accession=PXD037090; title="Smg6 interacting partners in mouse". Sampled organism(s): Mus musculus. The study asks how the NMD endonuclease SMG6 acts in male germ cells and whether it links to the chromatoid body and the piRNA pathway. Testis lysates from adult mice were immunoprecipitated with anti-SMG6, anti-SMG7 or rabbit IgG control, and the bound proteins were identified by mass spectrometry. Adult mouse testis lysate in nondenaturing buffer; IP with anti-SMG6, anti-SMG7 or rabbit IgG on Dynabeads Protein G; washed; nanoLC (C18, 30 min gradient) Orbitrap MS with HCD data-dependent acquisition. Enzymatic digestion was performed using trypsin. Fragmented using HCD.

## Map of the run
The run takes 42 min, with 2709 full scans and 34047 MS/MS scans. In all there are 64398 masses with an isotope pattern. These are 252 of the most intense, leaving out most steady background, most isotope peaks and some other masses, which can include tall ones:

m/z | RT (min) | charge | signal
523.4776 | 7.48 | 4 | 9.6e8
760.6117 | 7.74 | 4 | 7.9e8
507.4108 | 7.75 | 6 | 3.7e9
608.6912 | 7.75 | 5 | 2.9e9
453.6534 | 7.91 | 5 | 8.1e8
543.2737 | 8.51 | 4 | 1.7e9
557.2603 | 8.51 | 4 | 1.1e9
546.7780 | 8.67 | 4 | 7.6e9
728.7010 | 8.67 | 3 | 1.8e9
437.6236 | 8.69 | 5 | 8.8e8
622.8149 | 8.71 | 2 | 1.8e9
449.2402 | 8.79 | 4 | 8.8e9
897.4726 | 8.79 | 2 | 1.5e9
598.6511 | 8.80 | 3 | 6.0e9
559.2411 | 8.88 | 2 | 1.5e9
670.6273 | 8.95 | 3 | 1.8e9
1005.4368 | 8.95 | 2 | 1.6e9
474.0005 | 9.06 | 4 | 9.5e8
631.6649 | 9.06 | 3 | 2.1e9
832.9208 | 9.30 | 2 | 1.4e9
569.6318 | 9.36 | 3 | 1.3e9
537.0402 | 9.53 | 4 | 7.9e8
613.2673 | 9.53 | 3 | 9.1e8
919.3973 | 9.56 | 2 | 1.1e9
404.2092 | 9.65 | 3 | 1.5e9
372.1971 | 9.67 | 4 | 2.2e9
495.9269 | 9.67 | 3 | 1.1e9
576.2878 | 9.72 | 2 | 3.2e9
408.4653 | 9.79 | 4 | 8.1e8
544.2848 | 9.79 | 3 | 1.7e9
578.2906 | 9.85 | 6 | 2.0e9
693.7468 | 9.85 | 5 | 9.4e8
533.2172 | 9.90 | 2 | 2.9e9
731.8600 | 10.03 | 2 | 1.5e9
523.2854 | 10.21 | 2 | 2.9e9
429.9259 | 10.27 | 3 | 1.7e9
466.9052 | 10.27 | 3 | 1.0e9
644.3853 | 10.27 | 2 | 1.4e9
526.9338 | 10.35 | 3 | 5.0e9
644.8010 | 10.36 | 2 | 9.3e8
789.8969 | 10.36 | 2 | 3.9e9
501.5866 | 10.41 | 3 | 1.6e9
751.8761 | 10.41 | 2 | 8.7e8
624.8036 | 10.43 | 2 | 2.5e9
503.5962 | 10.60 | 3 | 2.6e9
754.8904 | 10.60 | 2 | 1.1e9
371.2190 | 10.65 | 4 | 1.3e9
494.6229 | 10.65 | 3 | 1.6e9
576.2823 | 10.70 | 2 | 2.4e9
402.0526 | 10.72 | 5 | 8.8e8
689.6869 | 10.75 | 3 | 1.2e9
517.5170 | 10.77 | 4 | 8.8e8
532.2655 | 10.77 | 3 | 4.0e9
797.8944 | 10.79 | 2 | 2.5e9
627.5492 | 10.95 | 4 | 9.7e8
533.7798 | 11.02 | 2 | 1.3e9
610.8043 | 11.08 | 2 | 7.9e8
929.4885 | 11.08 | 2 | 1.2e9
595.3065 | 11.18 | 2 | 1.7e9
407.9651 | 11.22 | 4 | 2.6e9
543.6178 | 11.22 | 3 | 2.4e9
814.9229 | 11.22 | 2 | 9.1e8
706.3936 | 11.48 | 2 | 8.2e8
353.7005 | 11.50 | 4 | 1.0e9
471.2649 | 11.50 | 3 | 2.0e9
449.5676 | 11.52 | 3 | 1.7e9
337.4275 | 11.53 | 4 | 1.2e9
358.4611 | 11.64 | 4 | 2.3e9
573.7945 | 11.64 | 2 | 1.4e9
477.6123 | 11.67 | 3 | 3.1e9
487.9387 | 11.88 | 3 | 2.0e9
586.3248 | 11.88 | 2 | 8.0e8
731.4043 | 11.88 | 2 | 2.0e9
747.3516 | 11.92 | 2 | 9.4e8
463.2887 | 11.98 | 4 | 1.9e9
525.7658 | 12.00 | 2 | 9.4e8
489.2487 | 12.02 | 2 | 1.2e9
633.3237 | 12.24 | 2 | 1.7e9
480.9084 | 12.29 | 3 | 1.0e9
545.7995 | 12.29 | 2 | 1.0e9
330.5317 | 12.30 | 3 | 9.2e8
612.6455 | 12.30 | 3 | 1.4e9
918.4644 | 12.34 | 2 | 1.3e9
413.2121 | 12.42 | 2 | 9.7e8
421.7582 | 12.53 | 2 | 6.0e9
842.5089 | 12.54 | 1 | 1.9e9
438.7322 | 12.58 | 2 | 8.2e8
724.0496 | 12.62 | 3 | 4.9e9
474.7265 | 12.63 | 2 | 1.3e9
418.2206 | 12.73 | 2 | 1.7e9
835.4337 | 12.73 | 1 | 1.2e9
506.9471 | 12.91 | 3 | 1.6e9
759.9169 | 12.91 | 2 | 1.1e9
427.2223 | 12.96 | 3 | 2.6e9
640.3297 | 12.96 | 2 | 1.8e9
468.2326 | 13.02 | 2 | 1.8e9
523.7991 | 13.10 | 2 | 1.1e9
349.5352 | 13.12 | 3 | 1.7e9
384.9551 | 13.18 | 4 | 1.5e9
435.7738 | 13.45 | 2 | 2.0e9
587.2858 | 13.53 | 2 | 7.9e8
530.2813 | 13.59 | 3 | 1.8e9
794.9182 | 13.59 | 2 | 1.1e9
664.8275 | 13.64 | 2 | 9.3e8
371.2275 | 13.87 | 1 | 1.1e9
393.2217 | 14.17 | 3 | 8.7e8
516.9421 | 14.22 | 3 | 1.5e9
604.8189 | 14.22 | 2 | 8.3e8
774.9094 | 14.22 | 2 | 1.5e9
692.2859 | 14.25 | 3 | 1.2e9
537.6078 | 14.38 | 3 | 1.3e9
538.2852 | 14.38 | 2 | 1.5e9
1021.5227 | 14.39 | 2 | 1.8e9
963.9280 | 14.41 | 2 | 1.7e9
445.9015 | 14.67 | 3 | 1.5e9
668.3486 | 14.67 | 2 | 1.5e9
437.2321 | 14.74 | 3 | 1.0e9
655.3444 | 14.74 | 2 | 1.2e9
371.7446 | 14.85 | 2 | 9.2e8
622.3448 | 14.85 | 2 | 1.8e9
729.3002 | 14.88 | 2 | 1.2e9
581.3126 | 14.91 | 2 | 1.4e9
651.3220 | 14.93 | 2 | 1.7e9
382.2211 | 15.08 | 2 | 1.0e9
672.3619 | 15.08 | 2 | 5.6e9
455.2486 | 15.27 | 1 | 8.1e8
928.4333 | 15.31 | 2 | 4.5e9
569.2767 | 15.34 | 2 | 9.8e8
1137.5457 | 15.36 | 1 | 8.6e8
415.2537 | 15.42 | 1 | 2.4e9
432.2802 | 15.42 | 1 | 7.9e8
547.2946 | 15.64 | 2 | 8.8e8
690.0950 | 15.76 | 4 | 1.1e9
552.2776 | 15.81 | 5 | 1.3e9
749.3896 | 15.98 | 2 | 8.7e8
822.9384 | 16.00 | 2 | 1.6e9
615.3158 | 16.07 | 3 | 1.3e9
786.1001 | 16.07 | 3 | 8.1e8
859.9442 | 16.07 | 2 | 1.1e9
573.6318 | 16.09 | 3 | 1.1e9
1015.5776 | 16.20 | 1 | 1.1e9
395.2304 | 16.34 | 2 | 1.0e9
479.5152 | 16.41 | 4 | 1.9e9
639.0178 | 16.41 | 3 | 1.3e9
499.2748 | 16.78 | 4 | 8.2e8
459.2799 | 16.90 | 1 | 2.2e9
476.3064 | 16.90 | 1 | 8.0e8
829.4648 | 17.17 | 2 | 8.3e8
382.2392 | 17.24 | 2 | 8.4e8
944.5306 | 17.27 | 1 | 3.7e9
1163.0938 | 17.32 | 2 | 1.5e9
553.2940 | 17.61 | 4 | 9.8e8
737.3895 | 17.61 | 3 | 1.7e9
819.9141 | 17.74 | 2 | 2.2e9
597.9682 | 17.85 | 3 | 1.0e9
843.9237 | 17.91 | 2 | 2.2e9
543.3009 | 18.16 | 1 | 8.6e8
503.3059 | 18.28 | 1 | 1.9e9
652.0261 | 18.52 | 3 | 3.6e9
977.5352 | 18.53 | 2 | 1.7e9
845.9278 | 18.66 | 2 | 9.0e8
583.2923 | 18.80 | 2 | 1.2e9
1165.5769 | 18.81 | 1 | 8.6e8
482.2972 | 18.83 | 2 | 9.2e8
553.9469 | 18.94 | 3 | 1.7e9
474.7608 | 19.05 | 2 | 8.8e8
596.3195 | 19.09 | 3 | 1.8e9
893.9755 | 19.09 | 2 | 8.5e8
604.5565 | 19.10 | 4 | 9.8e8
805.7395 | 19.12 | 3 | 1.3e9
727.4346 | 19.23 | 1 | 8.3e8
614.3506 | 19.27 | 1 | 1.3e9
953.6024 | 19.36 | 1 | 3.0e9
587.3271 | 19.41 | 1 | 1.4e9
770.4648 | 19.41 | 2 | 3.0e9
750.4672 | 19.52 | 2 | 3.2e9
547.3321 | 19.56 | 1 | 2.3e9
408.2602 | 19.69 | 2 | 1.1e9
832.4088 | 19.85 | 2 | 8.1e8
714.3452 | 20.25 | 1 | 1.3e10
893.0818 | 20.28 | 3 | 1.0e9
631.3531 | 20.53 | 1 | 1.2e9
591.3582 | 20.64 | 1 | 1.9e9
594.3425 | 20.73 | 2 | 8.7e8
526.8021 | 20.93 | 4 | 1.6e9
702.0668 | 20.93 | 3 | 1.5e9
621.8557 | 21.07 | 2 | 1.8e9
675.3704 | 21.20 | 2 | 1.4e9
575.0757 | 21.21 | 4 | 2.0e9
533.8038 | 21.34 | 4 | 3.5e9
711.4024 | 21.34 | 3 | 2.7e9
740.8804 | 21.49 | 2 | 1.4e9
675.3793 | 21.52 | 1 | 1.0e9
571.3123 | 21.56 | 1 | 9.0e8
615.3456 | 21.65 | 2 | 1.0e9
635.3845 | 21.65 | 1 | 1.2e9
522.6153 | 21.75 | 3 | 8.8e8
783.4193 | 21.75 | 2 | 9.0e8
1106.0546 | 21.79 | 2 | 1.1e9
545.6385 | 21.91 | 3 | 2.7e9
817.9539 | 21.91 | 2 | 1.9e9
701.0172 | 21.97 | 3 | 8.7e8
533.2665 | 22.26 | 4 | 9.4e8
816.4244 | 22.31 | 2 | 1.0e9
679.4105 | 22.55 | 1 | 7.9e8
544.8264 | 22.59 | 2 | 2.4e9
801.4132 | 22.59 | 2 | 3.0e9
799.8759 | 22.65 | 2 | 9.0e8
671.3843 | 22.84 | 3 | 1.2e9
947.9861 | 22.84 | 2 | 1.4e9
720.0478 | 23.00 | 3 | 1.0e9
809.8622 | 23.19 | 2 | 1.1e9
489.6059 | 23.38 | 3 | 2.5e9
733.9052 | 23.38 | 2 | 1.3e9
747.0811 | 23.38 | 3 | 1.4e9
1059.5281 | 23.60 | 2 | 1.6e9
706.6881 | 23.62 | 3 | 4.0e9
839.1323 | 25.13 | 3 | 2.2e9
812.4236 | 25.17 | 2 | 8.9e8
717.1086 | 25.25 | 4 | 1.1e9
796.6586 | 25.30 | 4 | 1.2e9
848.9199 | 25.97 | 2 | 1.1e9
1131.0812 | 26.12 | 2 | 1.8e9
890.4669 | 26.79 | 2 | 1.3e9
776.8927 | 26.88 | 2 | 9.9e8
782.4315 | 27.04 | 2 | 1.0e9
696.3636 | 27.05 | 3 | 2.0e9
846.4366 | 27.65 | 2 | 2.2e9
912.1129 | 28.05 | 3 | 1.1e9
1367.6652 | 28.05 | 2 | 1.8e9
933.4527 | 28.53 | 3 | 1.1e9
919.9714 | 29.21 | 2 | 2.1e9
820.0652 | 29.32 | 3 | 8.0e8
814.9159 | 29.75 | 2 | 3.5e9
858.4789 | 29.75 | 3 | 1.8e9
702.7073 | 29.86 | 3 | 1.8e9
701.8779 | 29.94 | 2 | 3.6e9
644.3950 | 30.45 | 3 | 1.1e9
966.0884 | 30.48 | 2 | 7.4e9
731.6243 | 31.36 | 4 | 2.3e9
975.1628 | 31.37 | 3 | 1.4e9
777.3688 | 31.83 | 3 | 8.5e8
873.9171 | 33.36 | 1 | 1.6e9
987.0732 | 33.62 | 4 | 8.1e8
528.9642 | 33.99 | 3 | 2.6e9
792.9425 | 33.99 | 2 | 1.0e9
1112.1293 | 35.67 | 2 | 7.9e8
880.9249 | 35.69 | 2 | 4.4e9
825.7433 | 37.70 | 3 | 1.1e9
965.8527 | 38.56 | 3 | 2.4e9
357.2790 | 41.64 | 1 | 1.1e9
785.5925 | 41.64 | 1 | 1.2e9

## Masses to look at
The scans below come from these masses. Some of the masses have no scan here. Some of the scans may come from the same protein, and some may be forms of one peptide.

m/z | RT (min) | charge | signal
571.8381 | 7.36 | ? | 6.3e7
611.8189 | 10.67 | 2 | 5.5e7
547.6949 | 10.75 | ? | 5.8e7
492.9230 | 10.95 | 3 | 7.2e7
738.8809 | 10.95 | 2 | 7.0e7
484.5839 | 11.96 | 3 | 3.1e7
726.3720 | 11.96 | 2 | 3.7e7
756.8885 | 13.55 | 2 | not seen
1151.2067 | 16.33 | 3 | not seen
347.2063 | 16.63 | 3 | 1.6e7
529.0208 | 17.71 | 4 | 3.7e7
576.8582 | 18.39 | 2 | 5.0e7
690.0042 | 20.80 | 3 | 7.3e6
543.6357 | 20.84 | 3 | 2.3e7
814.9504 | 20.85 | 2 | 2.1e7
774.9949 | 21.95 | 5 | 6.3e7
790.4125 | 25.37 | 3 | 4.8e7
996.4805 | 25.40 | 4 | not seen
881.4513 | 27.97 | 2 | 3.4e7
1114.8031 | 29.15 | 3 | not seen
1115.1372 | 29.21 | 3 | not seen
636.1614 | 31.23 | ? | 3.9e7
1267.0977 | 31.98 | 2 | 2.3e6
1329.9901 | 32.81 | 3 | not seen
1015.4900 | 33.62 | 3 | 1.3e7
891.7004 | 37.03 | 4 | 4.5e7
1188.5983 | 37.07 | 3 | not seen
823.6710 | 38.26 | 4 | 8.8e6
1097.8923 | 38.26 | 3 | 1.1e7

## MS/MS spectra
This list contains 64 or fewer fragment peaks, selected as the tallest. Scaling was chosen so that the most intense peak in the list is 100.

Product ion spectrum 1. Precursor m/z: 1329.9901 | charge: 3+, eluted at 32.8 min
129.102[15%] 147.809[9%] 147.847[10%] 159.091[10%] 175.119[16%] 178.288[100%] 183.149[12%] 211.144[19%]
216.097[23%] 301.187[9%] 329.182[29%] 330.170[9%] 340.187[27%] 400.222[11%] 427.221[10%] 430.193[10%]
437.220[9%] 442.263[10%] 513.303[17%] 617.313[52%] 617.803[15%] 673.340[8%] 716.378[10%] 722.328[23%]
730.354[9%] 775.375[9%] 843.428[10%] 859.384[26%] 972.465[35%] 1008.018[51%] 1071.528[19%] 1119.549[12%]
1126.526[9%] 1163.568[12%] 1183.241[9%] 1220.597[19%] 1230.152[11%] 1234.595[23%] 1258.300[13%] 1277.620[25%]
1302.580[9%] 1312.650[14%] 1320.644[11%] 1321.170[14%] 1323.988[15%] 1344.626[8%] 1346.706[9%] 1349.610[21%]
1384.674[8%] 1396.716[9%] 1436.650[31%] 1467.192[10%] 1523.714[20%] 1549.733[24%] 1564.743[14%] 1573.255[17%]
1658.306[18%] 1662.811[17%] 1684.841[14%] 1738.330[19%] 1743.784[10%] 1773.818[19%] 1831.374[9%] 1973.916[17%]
Proposed peptide: SGALLAC(+57.02)GIVNSGVRNEC(+57.02)DPALALLSDYVLHNSNTMR (confidence 99%)
Protein: 26S proteasome non-ATPase regulatory subunit 2 (Psmd2, Q8VDM4)
Marked peaks: 1008.018 [y18(2+)], 972.465 [y8], 1436.650 [y12], 329.182 [b4], 859.384 [y7], 1549.733 [y13], 1234.595 [y10], 216.097 [b3], 722.328 [y6], 1349.610 [y11], 1523.714 [y27(2+)], 1071.528 [y9], 1773.818 [y32(2+)], 1738.330 [y31(2+)], 1658.306 [y30(2+)], 513.303 [b6], 1973.916 [b19], 1573.255 [y28(2+)], 1662.811 [y14], 175.119 [y1], 1323.988 [precursor-H2O(3+)], 617.803 [y10(2+)], 1564.743 [y28-NH3(2+)], 1119.549 [b22-NH3(2+)], 1163.568 [b23(2+)], 442.263 [b5], 843.428 [b9], 430.193 [y7(2+)], 730.354 [b8], 301.187 [a4], 775.375 [y13(2+)], 673.340 [b7]

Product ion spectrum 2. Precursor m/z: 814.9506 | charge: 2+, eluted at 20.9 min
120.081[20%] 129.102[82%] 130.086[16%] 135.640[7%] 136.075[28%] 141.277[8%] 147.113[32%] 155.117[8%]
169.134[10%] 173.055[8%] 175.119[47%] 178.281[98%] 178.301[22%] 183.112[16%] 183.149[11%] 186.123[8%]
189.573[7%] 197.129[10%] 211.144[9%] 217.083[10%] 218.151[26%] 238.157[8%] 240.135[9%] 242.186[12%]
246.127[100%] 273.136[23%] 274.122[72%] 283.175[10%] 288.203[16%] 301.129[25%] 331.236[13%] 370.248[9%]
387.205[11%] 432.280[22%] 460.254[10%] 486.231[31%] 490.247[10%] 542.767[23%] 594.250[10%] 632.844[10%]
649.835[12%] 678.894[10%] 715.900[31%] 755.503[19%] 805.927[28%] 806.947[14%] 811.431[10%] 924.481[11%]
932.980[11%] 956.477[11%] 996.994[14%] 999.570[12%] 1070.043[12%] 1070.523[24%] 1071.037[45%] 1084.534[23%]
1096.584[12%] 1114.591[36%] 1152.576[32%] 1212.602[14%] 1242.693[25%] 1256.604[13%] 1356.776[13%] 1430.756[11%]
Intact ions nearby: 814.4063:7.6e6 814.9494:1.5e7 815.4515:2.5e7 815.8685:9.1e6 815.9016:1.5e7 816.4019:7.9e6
Proposed peptide: C(+57.02)IIKDDEPLITLAK (confidence 99%)
Protein: Putative ATP-dependent RNA helicase TDRD12 (Tdrd12, Q9CWU0)
Marked peaks: 246.127 [a2], 129.102 [y1-H2O], 274.122 [b2], 1114.591 [y10], 147.113 [y1], 486.231 [b8(2+)], 218.151 [y2], 1242.693 [y11], 1084.534 [b9], 542.767 [b9(2+)], 432.280 [y4], 755.503 [y7], 130.086 [y1-NH3], 331.236 [y3], 649.835 [b11(2+)], 999.570 [y9], 1096.584 [y10-H2O], 387.205 [b3]

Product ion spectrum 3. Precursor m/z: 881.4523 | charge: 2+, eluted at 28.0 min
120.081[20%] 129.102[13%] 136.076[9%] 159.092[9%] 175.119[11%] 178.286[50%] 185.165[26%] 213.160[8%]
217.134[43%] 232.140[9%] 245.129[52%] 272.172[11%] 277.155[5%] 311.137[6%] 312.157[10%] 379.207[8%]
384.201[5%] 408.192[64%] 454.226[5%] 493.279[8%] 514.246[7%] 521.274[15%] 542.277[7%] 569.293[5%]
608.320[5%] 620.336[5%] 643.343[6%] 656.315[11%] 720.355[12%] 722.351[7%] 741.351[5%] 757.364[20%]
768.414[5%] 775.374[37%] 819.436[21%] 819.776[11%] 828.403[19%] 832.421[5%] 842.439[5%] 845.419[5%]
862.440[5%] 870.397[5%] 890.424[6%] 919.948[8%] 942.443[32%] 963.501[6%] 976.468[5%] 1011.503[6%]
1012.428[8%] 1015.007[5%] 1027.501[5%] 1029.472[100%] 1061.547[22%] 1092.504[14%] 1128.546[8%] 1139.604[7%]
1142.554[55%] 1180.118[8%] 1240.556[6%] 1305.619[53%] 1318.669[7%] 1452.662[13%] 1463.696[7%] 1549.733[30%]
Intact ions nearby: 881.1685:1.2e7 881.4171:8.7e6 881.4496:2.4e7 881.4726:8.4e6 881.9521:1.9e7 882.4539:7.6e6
Proposed peptide: VIPFYISNATNYFGR (confidence 99%)
Protein: Putative ATP-dependent RNA helicase TDRD12 (Tdrd12, Q9CWU0)
Marked peaks: 1029.472 [y9], 408.192 [internal-PFY], 1142.554 [y10], 1305.619 [y11], 245.129 [internal-PF], 217.134 [internal-PF-CO], 775.374 [y13(2+)], 942.443 [y8], 1549.733 [y13], 185.165 [a2], 757.364 [y6], 120.081 [imm. F], 828.403 [y7], 521.274 [internal-IPFY], 656.315 [y5], 175.119 [y1], 136.076 [imm. Y], 232.140 [y2], 379.207 [y3], 213.160 [b2], 542.277 [y4], 722.351 [internal-PFYISN], 311.137 [internal-FY], 620.336 [b5], 277.155 [internal-YI]

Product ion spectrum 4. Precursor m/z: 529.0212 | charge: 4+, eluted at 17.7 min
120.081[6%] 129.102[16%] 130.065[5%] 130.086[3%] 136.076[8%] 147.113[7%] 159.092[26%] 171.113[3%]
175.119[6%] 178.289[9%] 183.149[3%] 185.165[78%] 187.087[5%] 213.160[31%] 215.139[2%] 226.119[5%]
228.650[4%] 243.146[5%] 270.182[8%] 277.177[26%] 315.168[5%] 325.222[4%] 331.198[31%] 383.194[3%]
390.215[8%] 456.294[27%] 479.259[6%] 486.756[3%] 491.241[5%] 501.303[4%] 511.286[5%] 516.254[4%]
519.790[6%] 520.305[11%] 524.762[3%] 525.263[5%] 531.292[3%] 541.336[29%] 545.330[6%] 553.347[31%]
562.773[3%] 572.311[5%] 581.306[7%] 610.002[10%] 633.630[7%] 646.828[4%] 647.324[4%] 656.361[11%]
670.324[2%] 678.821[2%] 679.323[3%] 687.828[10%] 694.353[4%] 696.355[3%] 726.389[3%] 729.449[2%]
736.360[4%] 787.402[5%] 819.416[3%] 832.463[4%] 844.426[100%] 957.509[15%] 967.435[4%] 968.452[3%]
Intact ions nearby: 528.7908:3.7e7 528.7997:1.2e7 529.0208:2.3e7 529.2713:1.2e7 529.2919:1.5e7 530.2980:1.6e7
Proposed peptide: NKFPGPSHTASYSWPPIAR (confidence 90%)
Protein: Putative ATP-dependent RNA helicase TDRD12 (Tdrd12, Q9CWU0)
Marked peaks: 553.347 [y5], 456.294 [y4], 277.177 [y5(2+)], 159.092 [imm. W], 687.828 [b13(2+)], 390.215 [b3], 136.076 [imm. Y], 120.081 [imm. F], 175.119 [y1], 226.119 [b2-NH3], 243.146 [b2], 228.650 [y4(2+)], 524.762 [precursor-NH3(4+)], 679.323 [b13-H2O(2+) isotope], 486.756 [y8-NH3(2+)], 562.773 [b11(2+)], 678.821 [b13-H2O(2+)]

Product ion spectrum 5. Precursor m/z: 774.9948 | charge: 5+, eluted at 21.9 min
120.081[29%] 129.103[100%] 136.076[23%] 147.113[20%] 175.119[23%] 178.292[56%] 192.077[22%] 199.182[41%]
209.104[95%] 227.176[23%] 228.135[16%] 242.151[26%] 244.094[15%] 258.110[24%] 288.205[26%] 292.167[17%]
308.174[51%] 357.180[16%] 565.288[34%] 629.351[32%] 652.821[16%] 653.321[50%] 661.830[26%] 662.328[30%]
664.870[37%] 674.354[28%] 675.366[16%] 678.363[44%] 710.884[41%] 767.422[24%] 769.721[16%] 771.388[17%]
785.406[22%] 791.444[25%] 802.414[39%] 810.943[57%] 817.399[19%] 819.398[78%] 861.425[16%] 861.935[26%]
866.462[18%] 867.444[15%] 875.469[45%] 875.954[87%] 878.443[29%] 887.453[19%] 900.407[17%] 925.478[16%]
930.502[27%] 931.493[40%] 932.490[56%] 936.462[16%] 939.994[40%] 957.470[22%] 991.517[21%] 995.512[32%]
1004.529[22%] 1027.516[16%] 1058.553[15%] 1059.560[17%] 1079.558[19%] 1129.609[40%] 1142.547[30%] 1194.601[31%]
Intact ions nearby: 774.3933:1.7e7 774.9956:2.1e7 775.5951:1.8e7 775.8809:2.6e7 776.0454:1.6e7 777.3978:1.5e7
Proposed peptide: ESKIANLM(+15.99)HVPPSLFTEPNEISQYLPIKEAVCEK (confidence 35%); none of these (confidence 65%)
Protein: TIP41-like protein (Tiprl, Q8BH58), if the peptide is right
Marked peaks: 129.103 [y1-H2O], 810.943 [y14(2+)], 932.490 [y16(2+)], 875.469 [y15(2+)], 710.884 [y12(2+)], 802.414 [y14-NH3(2+)], 995.512 [b18-H2O(2+)], 120.081 [imm. F], 767.422 [b14(2+)], 136.076 [imm. Y], 1004.529 [b18(2+)], 147.113 [y1], 866.462 [y15-H2O(2+)], 771.388 [precursor-H2O(5+)], 357.180 [internal-NEI]

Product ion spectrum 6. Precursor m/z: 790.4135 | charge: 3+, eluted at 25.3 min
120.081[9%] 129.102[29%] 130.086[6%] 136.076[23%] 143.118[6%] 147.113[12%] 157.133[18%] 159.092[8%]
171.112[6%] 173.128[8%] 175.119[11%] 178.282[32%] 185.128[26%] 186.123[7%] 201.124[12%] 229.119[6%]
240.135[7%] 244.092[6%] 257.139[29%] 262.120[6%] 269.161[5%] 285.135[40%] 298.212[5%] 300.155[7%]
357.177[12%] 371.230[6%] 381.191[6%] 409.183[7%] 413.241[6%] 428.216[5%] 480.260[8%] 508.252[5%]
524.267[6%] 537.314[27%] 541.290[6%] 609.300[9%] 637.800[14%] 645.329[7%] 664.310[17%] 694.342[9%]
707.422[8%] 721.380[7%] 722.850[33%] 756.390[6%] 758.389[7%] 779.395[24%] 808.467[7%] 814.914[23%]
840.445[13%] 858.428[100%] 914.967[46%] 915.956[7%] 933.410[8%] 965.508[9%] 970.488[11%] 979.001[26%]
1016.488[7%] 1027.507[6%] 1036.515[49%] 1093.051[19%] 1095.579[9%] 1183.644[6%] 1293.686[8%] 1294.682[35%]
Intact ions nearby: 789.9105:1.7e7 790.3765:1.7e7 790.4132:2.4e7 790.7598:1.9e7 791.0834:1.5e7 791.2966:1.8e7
Proposed peptide: LALDQLSALGLGGARPGDEGMATR (confidence 99%)
Protein: RNA-binding protein MEX3D (Mex3d, Q3UE17)
Marked peaks: 858.428 [y18(2+)], 1036.515 [y21(2+)], 914.967 [y19(2+)], 722.850 [y15(2+)], 979.001 [y20(2+)], 185.128 [b2], 779.395 [y16(2+)], 814.914 [y17(2+)], 1093.051 [y22(2+)], 157.133 [a2], 664.310 [y6], 637.800 [y13(2+)], 357.177 [internal-LDQ], 201.124 [internal-LS], 970.488 [y20-NH3(2+)], 175.119 [y1], 694.342 [y14(2+)], 933.410 [y9], 173.128 [internal-LS-CO], 300.155 [internal-ALD], 171.112 [internal-LG], 244.092 [internal-DQ], 143.118 [internal-LG-CO], 524.267 [b5-NH3], 413.241 [b4], 1027.507 [y21-H2O(2+)], 229.119 [internal-LD], 298.212 [b3], 428.216 [internal-ALDQ]
Probably mixed in: AMTKDNNLLGKFDLTGIPPAPR [z=3] - 537.314 [y5], 707.422 [y7], 808.467 [y8], 1183.644 [y11]

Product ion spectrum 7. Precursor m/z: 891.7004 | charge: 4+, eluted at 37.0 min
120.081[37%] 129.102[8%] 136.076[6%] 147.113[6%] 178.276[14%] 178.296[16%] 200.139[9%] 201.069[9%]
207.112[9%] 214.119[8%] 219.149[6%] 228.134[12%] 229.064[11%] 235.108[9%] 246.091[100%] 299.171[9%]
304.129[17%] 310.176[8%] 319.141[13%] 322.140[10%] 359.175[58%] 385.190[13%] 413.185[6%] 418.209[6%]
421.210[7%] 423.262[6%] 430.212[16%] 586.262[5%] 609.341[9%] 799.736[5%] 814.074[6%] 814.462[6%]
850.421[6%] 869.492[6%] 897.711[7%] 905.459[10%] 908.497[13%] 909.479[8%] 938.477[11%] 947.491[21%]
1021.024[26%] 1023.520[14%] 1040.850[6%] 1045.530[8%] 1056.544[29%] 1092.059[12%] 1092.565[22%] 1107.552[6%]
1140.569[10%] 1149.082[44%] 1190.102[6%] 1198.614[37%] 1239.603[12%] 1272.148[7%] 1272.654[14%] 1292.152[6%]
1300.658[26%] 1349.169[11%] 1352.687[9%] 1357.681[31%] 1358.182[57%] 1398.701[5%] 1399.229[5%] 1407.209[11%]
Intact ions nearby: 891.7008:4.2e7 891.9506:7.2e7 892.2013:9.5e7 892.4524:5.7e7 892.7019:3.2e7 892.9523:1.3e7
Proposed peptide: MNLASSFVNGFVNAAFGQDKLLTDDGNKWLYK (confidence 99%)
Protein: 26S proteasome non-ATPase regulatory subunit 2 (Psmd2, Q8VDM4)
Marked peaks: 246.091 [b2], 359.175 [b3], 1358.182 [y24(2+) isotope], 1149.082 [y20(2+)], 1198.614 [y21(2+)], 120.081 [imm. F], 1357.681 [y24(2+)], 1056.544 [y18(2+)], 1021.024 [y17(2+)], 1300.658 [y23(2+)], 1092.565 [y19(2+) isotope], 947.491 [y16(2+)], 304.129 [internal-SSF-H2O], 430.212 [b4], 1023.520 [y8], 1272.654 [y22(2+) isotope], 908.497 [y7], 319.141 [internal-NGF], 1239.603 [y10], 228.134 [internal-NL], 1092.059 [y19(2+)], 1407.209 [y25(2+)], 1349.169 [y24-NH3(2+)], 229.064 [b2-NH3], 938.477 [y25(3+)], 322.140 [internal-SSF], 905.459 [y24(3+)], 1140.569 [y20-NH3(2+)], 299.171 [internal-NLA], 1352.687 [y11], 235.108 [internal-SF], 609.341 [y4], 200.139 [internal-NL-CO], 207.112 [internal-SF-CO], 129.102 [y1-H2O], 1045.530 [y28(3+)], 214.119 [internal-VN], 310.176 [y2], 1272.148 [y22(2+)], 421.210 [internal-SSFV], 1292.152 [y23-NH3(2+)], 418.209 [internal-FVNG], 136.076 [imm. Y], 423.262 [y3], 147.113 [y1], 1190.102 [y21-NH3(2+)], 413.185 [b4-NH3], 850.421 [b8], 1398.701 [y25-NH3(2+)], 586.262 [b6-H2O]

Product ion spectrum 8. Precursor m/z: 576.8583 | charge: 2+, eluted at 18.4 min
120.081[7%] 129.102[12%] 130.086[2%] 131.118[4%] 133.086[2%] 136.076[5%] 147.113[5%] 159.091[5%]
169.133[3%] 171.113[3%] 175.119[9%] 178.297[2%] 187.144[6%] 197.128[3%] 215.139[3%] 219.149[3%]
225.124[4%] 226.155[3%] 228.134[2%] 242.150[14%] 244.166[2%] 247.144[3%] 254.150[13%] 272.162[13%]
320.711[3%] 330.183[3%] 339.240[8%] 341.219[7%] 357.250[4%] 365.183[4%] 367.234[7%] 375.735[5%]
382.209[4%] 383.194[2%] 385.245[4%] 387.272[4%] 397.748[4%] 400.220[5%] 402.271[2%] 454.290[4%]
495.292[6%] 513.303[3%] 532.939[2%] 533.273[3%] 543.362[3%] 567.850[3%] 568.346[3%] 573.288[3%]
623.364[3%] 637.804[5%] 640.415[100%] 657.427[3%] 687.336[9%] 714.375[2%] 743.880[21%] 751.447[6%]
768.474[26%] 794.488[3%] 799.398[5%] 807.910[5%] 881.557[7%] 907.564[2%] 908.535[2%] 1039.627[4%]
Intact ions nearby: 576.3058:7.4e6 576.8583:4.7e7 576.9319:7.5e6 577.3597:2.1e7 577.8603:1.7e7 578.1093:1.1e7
Proposed peptide: LGTLQPGVVLR (confidence 99%)
Protein: Putative ATP-dependent RNA helicase TDRD12 (Tdrd12, Q9CWU0)
Marked peaks: 640.415 [y6], 768.474 [y7], 242.150 [internal-LQ], 254.150 [b3-H2O], 272.162 [b3], 175.119 [y1], 367.234 [b4-H2O], 881.557 [y8], 495.292 [b5-H2O], 187.144 [internal-TL-CO], 751.447 [y7-NH3], 400.220 [internal-GTLQ], 357.250 [a4], 387.272 [y3], 1039.627 [y10], 385.245 [b4], 382.209 [internal-QPGV], 513.303 [b5], 171.113 [b2], 543.362 [y5], 215.139 [internal-TL], 197.128 [internal-TL-H2O], 320.711 [y6(2+)], 568.346 [precursor-NH3(2+)], 567.850 [precursor-H2O(2+)], 244.166 [a3]

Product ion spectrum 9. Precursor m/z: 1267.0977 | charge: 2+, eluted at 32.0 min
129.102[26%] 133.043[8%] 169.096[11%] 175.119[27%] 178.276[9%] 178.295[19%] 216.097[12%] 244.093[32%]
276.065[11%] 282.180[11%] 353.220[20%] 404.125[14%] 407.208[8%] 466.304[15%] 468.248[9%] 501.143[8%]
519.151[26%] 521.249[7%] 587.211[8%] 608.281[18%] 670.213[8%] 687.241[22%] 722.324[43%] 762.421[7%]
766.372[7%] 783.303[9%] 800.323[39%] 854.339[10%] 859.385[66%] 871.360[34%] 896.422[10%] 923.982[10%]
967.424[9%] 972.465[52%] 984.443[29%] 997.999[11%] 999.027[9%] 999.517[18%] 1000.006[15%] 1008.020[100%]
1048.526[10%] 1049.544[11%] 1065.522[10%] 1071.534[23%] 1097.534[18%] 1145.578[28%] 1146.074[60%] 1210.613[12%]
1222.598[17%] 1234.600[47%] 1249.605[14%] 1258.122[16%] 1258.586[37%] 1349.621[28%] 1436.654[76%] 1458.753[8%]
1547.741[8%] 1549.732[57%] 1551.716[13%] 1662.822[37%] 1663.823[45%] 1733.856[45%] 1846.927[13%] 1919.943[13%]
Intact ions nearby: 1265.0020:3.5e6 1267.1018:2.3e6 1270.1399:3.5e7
Compared with scan 1, this peptide measures about 1454.77 Da lighter. Recurring here: scan 1's y8, y9, y10, y11, y12, y13, y14 and y18(2+). Moved by the same mass: scan 1's b19 to 519.151 (b4 here).
Proposed peptide: NEC(+57.02)DPALALLSDYVLHNSNTMR (confidence 99%)
Protein: 26S proteasome non-ATPase regulatory subunit 2 (Psmd2, Q8VDM4)
Marked peaks: 1008.020 [y18(2+)], 1436.654 [y12], 859.385 [y7], 1549.732 [y13], 972.465 [y8], 1234.600 [y10], 1663.823 [y14 isotope], 1733.856 [y15], 722.324 [y6], 800.323 [b7], 1662.822 [y14], 1258.586 [precursor-NH3(2+)], 871.360 [b8], 244.093 [b2], 984.443 [b9], 1349.621 [y11], 175.119 [y1], 519.151 [b4], 1071.534 [y9], 687.241 [b6], 353.220 [internal-PALA], 1097.534 [b10], 608.281 [y5], 999.517 [y18-NH3(2+)], 466.304 [internal-PALAL], 404.125 [b3], 1846.927 [y16], 216.097 [a2], 169.096 [internal-PA], 282.180 [internal-PAL], 276.065 [internal-C(+57.02)D], 923.982 [y16(2+)], 854.339 [b8-NH3], 1065.522 [y19(2+)], 967.424 [b9-NH3], 783.303 [b7-NH3], 999.027 [y18-H2O(2+)], 670.213 [b6-NH3], 133.043 [imm. C(cam)], 407.208 [y3], 501.143 [b4-H2O], 521.249 [y4], 766.372 [y13-H2O(2+)]

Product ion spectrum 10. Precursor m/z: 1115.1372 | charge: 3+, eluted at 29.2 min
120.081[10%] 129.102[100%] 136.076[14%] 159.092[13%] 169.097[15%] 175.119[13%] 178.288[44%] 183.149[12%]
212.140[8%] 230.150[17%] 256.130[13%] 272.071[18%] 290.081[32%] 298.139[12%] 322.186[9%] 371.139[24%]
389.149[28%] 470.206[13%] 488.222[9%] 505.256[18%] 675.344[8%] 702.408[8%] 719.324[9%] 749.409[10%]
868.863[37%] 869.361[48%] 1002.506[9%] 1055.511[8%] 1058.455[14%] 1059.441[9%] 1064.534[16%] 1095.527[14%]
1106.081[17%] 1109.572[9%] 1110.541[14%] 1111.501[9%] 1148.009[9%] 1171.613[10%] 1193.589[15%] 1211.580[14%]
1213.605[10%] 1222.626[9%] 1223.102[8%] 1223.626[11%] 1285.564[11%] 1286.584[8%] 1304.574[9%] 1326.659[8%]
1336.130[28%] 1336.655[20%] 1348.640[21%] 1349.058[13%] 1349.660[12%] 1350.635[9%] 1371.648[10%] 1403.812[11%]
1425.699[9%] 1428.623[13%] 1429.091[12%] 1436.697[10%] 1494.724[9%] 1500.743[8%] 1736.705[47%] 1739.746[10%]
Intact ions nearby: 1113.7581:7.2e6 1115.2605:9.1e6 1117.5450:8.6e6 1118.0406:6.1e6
Proposed peptide: EC(+57.02)VVC(+57.02)SEGEAMAALVPC(+57.02)GHNLFC(+57.02)MDC(+57.02)AVR selected as M+1 (confidence 90%)
Protein: RNA-binding protein MEX3D (Mex3d, Q3UE17)
Marked peaks: 869.361 [y14(2+) isotope], 1736.705 [y14], 868.863 [y14(2+)], 290.081 [b2], 389.149 [b3], 371.139 [b3-H2O], 505.256 [y4], 272.071 [b2-H2O], 470.206 [b4-H2O], 175.119 [y1], 1285.564 [y10], 120.081 [imm. F], 488.222 [b4], 1111.501 [y19(2+)], 1304.574 [y23(2+)]

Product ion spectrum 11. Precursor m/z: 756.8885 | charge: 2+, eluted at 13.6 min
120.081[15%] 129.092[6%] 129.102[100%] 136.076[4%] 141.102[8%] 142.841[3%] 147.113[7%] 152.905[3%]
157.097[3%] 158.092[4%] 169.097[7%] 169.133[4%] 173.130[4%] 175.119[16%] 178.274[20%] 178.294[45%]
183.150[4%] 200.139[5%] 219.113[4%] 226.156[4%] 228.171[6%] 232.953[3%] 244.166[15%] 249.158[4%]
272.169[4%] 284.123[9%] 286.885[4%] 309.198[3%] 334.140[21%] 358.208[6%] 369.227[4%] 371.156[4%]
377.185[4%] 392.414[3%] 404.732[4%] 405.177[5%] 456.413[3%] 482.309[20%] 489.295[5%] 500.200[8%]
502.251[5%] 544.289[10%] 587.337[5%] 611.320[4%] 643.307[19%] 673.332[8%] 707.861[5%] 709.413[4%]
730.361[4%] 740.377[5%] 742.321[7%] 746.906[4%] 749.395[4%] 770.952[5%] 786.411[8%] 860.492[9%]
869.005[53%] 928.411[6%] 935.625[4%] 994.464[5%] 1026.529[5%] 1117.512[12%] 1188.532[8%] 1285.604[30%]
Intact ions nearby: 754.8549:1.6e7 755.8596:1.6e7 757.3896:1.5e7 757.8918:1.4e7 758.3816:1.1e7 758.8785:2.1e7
Proposed peptide: VKPADSEIEWNPK (confidence 99%)
Protein: Putative ATP-dependent RNA helicase TDRD12 (Tdrd12, Q9CWU0)
Marked peaks: 129.102 [y1-H2O], 1285.604 [y11], 643.307 [y11(2+)], 244.166 [y2], 1117.512 [y9], 544.289 [y4], 284.123 [internal-PAD], 786.411 [y6], 500.200 [internal-PADSE], 673.332 [y5], 147.113 [y1], 228.171 [b2], 358.208 [y3], 226.156 [y2-H2O], 371.156 [internal-PADS]

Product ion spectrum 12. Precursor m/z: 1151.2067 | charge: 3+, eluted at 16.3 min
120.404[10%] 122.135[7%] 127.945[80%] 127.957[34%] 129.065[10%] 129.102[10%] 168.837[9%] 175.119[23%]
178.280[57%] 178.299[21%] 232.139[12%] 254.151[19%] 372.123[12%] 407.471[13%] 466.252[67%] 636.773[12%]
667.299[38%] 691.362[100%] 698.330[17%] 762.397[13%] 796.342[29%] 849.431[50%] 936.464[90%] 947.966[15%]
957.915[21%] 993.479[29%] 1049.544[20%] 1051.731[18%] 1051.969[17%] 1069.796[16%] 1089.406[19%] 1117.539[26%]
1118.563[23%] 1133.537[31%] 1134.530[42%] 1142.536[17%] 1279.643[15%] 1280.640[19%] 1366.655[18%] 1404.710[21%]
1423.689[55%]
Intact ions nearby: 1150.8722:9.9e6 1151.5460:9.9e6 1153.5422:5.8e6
Proposed peptide: GAGSQEDSDNQKPGVLSEDIGSETISSAPQPHGR selected as M+1 (confidence 90%)
Protein: Putative ATP-dependent RNA helicase TDRD12 (Tdrd12, Q9CWU0)
Marked peaks: 691.362 [y6], 936.464 [y9], 466.252 [y4], 1423.689 [y14], 849.431 [y8], 1117.539 [y22(2+)], 175.119 [y1], 957.915 [b19(2+)], 1049.544 [y10], 254.151 [internal-PGV], 1280.640 [y12 isotope], 1089.406 [b11], 1366.655 [y13], 1279.643 [y12], 762.397 [y7], 232.139 [y2], 129.065 [b2]

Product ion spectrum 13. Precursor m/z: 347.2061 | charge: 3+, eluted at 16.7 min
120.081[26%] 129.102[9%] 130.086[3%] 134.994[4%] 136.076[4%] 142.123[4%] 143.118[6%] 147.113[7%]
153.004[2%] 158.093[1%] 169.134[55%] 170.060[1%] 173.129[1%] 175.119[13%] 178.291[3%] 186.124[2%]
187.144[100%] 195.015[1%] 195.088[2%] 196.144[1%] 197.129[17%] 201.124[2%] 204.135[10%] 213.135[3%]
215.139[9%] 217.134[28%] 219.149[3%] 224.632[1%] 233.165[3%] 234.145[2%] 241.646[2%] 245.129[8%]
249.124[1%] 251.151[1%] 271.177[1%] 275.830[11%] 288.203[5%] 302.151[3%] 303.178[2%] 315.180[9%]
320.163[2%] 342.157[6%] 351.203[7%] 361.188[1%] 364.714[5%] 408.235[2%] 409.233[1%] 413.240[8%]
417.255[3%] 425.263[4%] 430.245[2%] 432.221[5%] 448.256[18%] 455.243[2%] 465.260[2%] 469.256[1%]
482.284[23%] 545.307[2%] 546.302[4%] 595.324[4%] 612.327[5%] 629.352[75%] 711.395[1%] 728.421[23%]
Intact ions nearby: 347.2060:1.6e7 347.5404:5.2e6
Proposed peptide: TLPVFGHIR (confidence 99%)
Protein: Putative ATP-dependent RNA helicase TDRD12 (Tdrd12, Q9CWU0)
Marked peaks: 187.144 [a2], 629.352 [y5], 120.081 [imm. F], 482.284 [y4], 728.421 [y6], 197.129 [b2-H2O], 175.119 [y1], 275.830 [y7(3+)], 215.139 [b2], 315.180 [y5(2+)], 413.240 [y7(2+)], 342.157 [internal-FGH], 288.203 [y2], 364.714 [y6(2+)], 612.327 [y5-NH3], 425.263 [y3], 213.135 [y3(2+)], 241.646 [y4(2+)], 408.235 [y3-NH3], 455.243 [internal-FGHI], 195.088 [internal-GH], 465.260 [y4-NH3], 711.395 [y6-NH3], 251.151 [internal-HI], 158.093 [y1-NH3], 271.177 [y2-NH3]

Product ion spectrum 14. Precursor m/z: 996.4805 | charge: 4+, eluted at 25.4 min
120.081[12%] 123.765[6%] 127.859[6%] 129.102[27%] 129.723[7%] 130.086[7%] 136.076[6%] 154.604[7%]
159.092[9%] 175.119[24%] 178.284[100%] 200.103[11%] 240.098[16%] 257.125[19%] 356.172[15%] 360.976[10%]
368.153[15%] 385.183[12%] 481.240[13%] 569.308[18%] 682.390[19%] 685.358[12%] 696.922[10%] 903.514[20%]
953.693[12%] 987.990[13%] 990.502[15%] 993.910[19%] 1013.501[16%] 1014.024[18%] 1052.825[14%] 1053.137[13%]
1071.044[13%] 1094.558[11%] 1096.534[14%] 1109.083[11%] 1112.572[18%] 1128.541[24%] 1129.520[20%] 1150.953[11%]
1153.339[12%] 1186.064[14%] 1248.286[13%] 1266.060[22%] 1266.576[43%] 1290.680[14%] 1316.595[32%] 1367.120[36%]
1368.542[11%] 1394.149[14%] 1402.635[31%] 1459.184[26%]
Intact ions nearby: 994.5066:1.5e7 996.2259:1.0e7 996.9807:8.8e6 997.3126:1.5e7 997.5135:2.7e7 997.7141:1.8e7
Proposed peptide: AQQQLLQQQLATTC(+57.02)DDDTTSLLRDC(+57.02)YLLEEKER (confidence 90%)
Protein: Afadin- and alpha-actinin-binding protein (Ssx2ip, Q8VC66)
Marked peaks: 1367.120 [y22(2+)], 1316.595 [y21(2+)], 1402.635 [y23(2+)], 1459.184 [y24(2+)], 1128.541 [y18(2+)], 175.119 [y1], 1266.060 [y20(2+)], 682.390 [b6], 569.308 [b5], 1013.501 [y16(2+)], 1186.064 [y19(2+)], 1394.149 [y23-NH3(2+)], 1071.044 [y17(2+)], 385.183 [internal-QQQ], 200.103 [b2], 136.076 [imm. Y]

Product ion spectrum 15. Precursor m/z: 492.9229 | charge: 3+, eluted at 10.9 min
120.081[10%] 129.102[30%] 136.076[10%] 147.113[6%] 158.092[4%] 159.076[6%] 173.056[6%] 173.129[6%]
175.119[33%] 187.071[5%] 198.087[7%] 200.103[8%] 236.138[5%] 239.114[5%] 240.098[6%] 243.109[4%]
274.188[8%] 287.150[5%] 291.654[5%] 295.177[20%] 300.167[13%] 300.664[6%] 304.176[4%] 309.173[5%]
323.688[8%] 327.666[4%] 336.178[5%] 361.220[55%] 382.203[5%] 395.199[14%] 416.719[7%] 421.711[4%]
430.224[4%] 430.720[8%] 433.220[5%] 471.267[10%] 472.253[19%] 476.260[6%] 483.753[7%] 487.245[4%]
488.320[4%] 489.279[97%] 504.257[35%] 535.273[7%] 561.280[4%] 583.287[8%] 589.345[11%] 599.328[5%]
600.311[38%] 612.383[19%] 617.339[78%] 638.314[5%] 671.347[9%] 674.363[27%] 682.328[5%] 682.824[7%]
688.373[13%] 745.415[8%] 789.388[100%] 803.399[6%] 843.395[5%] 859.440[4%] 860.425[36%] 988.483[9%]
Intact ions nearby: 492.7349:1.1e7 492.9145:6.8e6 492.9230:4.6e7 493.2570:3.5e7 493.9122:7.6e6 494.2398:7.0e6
Proposed peptide: FREALGDAQQSVR (confidence 99%)
Protein: DnaJ homolog subfamily C member 7 (Dnajc7, Q9QYI3)
Marked peaks: 789.388 [b7], 489.279 [y4], 617.339 [b5], 361.220 [y3], 600.311 [b5-NH3], 860.425 [b8], 504.257 [b4], 175.119 [y1], 674.363 [b6], 472.253 [y4-NH3], 395.199 [b7(2+)], 688.373 [y6], 300.167 [b5-H2O(2+)], 589.345 [a5], 471.267 [y4-H2O], 120.081 [imm. F], 988.483 [b9], 671.347 [y6-NH3], 200.103 [internal-AQ], 274.188 [y2], 430.720 [b8(2+)], 803.399 [y7], 476.260 [a4], 173.056 [internal-GD], 159.076 [internal-DA-CO], 300.664 [b5-NH3(2+)], 236.138 [y4-H2O(2+)], 336.178 [y6-NH3(2+)], 287.150 [b2-NH3], 187.071 [internal-DA], 599.328 [b5-H2O], 309.173 [b5(2+)], 843.395 [b8-NH3], 433.220 [b3], 487.245 [precursor-NH3(3+)], 158.092 [y1-NH3], 304.176 [b2], 421.711 [b8-H2O(2+)]

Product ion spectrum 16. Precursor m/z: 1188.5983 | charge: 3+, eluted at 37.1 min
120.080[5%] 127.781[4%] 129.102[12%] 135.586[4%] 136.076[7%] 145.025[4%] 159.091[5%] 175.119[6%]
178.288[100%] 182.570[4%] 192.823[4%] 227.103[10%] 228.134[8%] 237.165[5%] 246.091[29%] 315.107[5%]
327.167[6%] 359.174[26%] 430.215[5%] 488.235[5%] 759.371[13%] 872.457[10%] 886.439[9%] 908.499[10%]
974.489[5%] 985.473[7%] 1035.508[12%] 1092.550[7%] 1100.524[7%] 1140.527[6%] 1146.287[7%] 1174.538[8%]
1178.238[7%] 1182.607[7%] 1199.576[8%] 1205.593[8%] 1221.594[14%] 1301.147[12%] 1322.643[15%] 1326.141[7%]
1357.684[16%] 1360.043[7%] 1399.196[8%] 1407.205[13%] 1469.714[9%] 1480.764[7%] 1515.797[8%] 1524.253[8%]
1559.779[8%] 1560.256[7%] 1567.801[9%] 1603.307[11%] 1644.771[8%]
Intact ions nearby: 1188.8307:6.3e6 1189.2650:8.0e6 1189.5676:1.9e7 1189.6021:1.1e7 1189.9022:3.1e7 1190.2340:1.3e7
Same neutral mass as scan 7, in a different charge state and at about the same time. The peaks in common include that scan's b2, b3, b4, y7, y24(2+) and y25(2+).
Proposed peptide: MNLASSFVNGFVNAAFGQDKLLTDDGNKWLYK (confidence 90%)
Protein: 26S proteasome non-ATPase regulatory subunit 2 (Psmd2, Q8VDM4)
Marked peaks: 246.091 [b2], 359.174 [b3], 1357.684 [y24(2+)], 1221.594 [y10-H2O], 1407.205 [y25(2+)], 129.102 [y1-H2O], 1603.307 [y29(2+)], 908.499 [y7], 1567.801 [y28(2+)], 1469.714 [b28-NH3(2+)], 1524.253 [y27(2+)], 136.076 [imm. Y], 1182.607 [precursor-H2O(3+)], 1480.764 [y26(2+)], 430.215 [b4], 120.080 [imm. F], 159.091 [imm. W]
Probably mixed in: TPEVTC(+57.02)VVVDVSQDDPEVQFTWYINNEQVR [z=3] - 175.119 [y1], 759.371 [y6], 872.457 [y7], 886.439 [b8], 1100.524 [b10], 1322.643 [y10]

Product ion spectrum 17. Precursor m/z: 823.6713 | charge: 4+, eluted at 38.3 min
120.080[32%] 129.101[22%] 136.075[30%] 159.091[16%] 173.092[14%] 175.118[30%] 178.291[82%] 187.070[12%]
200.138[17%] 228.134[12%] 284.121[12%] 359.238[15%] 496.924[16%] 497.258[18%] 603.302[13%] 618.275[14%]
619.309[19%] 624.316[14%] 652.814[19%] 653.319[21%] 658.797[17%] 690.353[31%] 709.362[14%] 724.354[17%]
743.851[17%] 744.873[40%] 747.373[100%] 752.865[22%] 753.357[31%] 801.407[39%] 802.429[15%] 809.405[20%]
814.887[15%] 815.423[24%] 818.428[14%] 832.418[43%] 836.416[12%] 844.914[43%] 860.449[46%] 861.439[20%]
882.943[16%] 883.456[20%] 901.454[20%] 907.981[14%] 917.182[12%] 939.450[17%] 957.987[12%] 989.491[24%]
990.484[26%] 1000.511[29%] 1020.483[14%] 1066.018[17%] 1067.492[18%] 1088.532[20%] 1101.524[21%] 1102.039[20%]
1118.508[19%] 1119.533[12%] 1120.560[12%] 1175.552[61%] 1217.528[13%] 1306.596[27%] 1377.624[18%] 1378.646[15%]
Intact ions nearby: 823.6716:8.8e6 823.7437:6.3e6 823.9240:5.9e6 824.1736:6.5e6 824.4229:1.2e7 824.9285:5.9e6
Proposed peptide: EAPADMGAHQGVAVLGIALIAMGEEIGAEMALR (confidence 90%)
Protein: 26S proteasome non-ATPase regulatory subunit 2 (Psmd2, Q8VDM4)
Marked peaks: 747.373 [y7], 1175.552 [y11], 860.449 [y8], 844.914 [b18(2+)], 690.353 [y6], 175.118 [y1], 1306.596 [y12], 989.491 [y9], 752.865 [b16(2+)], 1101.524 [y10-NH3], 809.405 [b17(2+)], 901.454 [b19(2+)], 619.309 [y5], 1377.624 [y13], 724.354 [b15(2+)], 658.797 [b14-H2O(2+)], 743.851 [b16-H2O(2+)], 802.429 [y15(2+)], 359.238 [y3], 618.275 [b13(2+)], 173.092 [a2], 1217.528 [b13-H2O], 836.416 [b18-NH3(2+)], 284.121 [internal-PAD], 187.070 [internal-AD], 957.987 [b20(2+)], 228.134 [internal-GVA]

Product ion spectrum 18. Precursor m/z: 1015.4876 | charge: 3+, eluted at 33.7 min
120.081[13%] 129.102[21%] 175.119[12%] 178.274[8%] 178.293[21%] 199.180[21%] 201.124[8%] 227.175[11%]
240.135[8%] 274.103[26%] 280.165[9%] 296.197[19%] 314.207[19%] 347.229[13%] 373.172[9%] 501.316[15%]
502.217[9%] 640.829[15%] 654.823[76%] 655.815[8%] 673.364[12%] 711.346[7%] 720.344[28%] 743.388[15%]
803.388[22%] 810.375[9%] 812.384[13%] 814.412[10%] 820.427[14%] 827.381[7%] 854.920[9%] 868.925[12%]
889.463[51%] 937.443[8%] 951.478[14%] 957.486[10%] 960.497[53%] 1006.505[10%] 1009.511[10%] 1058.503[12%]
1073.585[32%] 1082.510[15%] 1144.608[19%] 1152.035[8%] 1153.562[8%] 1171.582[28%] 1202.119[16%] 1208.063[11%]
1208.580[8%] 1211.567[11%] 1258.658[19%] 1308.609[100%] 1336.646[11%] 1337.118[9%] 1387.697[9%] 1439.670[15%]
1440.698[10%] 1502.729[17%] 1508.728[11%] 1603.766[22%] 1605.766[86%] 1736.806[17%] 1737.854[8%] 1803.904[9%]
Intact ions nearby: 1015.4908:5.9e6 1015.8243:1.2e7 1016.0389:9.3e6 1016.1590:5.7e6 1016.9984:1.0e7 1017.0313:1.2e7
Proposed peptide: SADVEKLADELHMPSLPEMMFGDNVLR (confidence 99%)
Protein: TIP41-like protein (Tiprl, Q8BH58)
Marked peaks: 1308.609 [y11], 1605.766 [y14], 654.823 [b12(2+)], 1171.582 [b11], 720.344 [b13(2+)], 274.103 [b3], 803.388 [y14(2+)], 1736.806 [y15], 1082.510 [y9], 1439.670 [b13], 501.316 [y4], 743.388 [b7], 951.478 [y8], 820.427 [y7], 120.081 [imm. F], 812.384 [b15(2+)], 868.925 [b16(2+)], 673.364 [y6], 1058.503 [b10], 175.119 [y1], 1211.567 [y10], 1208.063 [y21(2+)], 1508.728 [y13], 1336.646 [y23(2+)], 502.217 [b5], 373.172 [b4], 1153.562 [b11-H2O], 201.124 [internal-SL], 937.443 [y16(2+)], 711.346 [y12(2+)]
Probably mixed in: LISLTDENALAGNEELTVK [z=2] - 227.175 [b2], 314.207 [b3], 347.229 [y3], 889.463 [y8], 957.486 [b9], 960.497 [y9], 1073.585 [y10], 1258.658 [y12], 1387.697 [y13], 1502.729 [y14], 1803.904 [y17]

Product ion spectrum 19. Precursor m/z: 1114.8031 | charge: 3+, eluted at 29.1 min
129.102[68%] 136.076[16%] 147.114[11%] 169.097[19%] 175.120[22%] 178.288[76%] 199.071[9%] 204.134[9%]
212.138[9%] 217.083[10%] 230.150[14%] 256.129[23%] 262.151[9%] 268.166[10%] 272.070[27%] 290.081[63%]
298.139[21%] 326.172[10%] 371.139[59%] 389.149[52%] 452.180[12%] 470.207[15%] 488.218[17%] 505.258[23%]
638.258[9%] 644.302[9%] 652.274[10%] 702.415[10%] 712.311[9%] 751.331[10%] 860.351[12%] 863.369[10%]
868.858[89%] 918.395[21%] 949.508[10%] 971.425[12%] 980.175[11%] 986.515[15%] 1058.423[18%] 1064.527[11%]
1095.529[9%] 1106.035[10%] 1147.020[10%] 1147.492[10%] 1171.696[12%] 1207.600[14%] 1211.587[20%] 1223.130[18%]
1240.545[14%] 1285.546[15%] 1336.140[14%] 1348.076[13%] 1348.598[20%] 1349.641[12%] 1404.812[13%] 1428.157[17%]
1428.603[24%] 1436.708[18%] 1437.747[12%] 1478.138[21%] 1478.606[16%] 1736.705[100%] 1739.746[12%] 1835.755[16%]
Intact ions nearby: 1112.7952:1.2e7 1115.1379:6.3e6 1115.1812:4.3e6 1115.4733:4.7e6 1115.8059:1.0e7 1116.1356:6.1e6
Proposed peptide: EC(+57.02)VVC(+57.02)SEGEAMAALVPC(+57.02)GHNLFC(+57.02)MDC(+57.02)AVR (confidence 90%)
Protein: RNA-binding protein MEX3D (Mex3d, Q3UE17)
Marked peaks: 1736.705 [y14], 868.858 [y14(2+)], 290.081 [b2], 371.139 [b3-H2O], 389.149 [b3], 272.070 [b2-H2O], 505.258 [y4], 175.120 [y1], 918.395 [y15(2+)], 1058.423 [y8], 488.218 [b4], 1835.755 [y15], 470.207 [b4-H2O], 1285.546 [y10], 1348.076 [y24(2+)], 860.351 [y14-NH3(2+)], 217.083 [internal-SE], 1147.020 [y20(2+)], 751.331 [y6], 199.071 [internal-SE-H2O]

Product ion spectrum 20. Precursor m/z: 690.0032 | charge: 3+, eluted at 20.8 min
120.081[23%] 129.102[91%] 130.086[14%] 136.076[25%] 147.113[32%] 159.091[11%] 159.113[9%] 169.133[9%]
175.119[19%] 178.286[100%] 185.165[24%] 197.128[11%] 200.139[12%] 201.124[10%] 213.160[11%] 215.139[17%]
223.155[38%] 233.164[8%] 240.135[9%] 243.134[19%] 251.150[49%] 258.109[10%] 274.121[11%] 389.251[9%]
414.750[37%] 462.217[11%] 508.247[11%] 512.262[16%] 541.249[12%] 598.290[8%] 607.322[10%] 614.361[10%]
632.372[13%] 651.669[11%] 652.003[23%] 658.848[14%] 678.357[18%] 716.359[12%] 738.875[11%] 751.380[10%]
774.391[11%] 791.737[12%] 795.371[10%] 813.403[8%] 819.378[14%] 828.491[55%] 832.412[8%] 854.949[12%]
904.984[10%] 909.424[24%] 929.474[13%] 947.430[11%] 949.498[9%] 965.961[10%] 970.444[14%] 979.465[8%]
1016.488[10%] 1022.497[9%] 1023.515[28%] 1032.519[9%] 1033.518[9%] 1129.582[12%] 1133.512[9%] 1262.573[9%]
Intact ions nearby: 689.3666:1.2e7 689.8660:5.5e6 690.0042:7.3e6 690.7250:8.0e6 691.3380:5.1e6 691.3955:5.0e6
Proposed peptide: HLAGEVAKEWQELDDAEK (confidence 99%)
Protein: 26S proteasome non-ATPase regulatory subunit 2 (Psmd2, Q8VDM4)
Marked peaks: 129.102 [y1-H2O], 251.150 [b2], 223.155 [a2], 147.113 [y1], 909.424 [y16(2+)], 678.357 [b7], 819.378 [y7], 130.086 [y1-NH3], 508.247 [b5], 947.430 [y8], 159.091 [imm. W], 462.217 [y4], 795.371 [b14-NH3(2+)], 258.109 [internal-AGE], 607.322 [b6], 965.961 [y17(2+)], 1133.512 [y9], 1262.573 [y10]

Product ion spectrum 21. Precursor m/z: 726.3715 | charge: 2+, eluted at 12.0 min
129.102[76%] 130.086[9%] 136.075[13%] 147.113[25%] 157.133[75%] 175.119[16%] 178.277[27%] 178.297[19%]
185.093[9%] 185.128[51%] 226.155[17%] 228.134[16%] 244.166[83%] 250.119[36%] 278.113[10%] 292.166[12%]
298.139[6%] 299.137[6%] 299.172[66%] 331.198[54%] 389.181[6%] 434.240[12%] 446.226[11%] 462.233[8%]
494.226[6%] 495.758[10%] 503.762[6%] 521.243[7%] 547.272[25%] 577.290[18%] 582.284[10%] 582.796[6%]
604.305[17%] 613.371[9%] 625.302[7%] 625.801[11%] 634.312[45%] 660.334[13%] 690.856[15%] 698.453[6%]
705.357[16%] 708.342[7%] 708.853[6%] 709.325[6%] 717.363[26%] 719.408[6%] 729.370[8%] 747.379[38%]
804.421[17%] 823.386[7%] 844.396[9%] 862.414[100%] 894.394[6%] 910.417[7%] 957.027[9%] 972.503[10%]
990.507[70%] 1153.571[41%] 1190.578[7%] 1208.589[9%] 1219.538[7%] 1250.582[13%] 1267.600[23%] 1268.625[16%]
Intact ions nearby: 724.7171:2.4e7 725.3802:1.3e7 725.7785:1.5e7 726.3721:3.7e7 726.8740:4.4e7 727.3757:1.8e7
Proposed peptide: ALNYKDSLTDSPK (confidence 99%)
Protein: Putative ATP-dependent RNA helicase TDRD12 (Tdrd12, Q9CWU0)
Marked peaks: 862.414 [y8], 244.166 [y2], 129.102 [y1-H2O], 157.133 [a2], 990.507 [y9], 299.172 [b3], 331.198 [y3], 185.128 [b2], 634.312 [y11(2+)], 1153.571 [y10], 747.379 [y7], 250.119 [internal-NY-CO], 717.363 [precursor-H2O(2+)], 547.272 [y5], 147.113 [y1], 577.290 [y10(2+)], 226.155 [y2-H2O], 705.357 [b6], 228.134 [internal-LN], 690.856 [y12(2+)], 1250.582 [y11-NH3], 136.075 [imm. Y], 292.166 [internal-YK], 434.240 [a4], 625.801 [y11-NH3(2+)], 446.226 [y4], 278.113 [internal-NY], 495.758 [y9(2+)], 972.503 [y9-H2O], 844.396 [y8-H2O], 185.093 [internal-SP], 130.086 [y1-NH3], 1208.589 [b11], 729.370 [y7-H2O], 462.233 [b4], 1190.578 [b11-H2O], 625.302 [y11-H2O(2+)], 503.762 [b9(2+)], 494.226 [internal-YKDS]

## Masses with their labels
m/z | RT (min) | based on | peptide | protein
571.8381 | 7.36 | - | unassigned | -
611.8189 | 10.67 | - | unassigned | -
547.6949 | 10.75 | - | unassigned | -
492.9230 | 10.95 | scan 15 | FREALGDAQQSVR | Dnajc7
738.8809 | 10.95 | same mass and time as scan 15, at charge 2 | FREALGDAQQSVR | Dnajc7
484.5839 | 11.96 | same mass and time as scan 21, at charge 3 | ALNYKDSLTDSPK | Tdrd12
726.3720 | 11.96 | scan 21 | ALNYKDSLTDSPK | Tdrd12
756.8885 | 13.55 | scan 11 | VKPADSEIEWNPK | Tdrd12
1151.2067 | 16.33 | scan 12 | GAGSQEDSDNQKPGVLSEDIGSETISSAPQPHGR selected as M+1 | Tdrd12
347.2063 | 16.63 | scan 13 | TLPVFGHIR | Tdrd12
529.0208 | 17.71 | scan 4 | NKFPGPSHTASYSWPPIAR | Tdrd12
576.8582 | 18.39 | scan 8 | LGTLQPGVVLR | Tdrd12
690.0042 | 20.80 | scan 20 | HLAGEVAKEWQELDDAEK | Psmd2
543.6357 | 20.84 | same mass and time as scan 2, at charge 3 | C(+57.02)IIKDDEPLITLAK | Tdrd12
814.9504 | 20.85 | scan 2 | C(+57.02)IIKDDEPLITLAK | Tdrd12
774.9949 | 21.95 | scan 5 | ESKIANLM(+15.99)HVPPSLFTEPNEISQYLPIKEAVCEK (only a guess) | Tiprl, if the peptide is right
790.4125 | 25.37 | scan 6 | LALDQLSALGLGGARPGDEGMATR | Mex3d
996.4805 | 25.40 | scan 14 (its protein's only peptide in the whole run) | AQQQLLQQQLATTC(+57.02)DDDTTSLLRDC(+57.02)YLLEEKER | Ssx2ip (rests on one peptide)
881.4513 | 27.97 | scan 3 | VIPFYISNATNYFGR | Tdrd12
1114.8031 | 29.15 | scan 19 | EC(+57.02)VVC(+57.02)SEGEAMAALVPC(+57.02)GHNLFC(+57.02)MDC(+57.02)AVR | Mex3d
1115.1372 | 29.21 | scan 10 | EC(+57.02)VVC(+57.02)SEGEAMAALVPC(+57.02)GHNLFC(+57.02)MDC(+57.02)AVR selected as M+1 | Mex3d
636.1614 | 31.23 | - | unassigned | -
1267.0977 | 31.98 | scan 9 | NEC(+57.02)DPALALLSDYVLHNSNTMR | Psmd2
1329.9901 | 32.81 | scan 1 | SGALLAC(+57.02)GIVNSGVRNEC(+57.02)DPALALLSDYVLHNSNTMR | Psmd2
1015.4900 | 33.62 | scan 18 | SADVEKLADELHMPSLPEMMFGDNVLR | Tiprl
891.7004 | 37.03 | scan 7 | MNLASSFVNGFVNAAFGQDKLLTDDGNKWLYK | Psmd2
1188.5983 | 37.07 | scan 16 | MNLASSFVNGFVNAAFGQDKLLTDDGNKWLYK | Psmd2
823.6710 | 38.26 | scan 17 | EAPADMGAHQGVAVLGIALIAMGEEIGAEMALR | Psmd2
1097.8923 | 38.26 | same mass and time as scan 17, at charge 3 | EAPADMGAHQGVAVLGIALIAMGEEIGAEMALR | Psmd2

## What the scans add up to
- Scans 1, 7, 9, 16, 17 and 20: 5 peptides of 26S proteasome non-ATPase regulatory subunit 2 (Psmd2, Q8VDM4). These scans cover residues 161-178, 370-401, 442-478 and 641-673 of its 908 residues.
- Scans 2, 3, 4, 8, 11, 12, 13 and 21: 8 peptides of Putative ATP-dependent RNA helicase TDRD12 (Tdrd12, Q9CWU0). These scans cover residues 260-272, 368-378, 427-445, 785-808, 914-926, 1039-1072 and 1136-1149 of its 1215 residues.
- Scans 6, 10 and 19: 2 peptides of RNA-binding protein MEX3D (Mex3d, Q3UE17). These scans cover residues 52-75 and 591-619 of its 643 residues.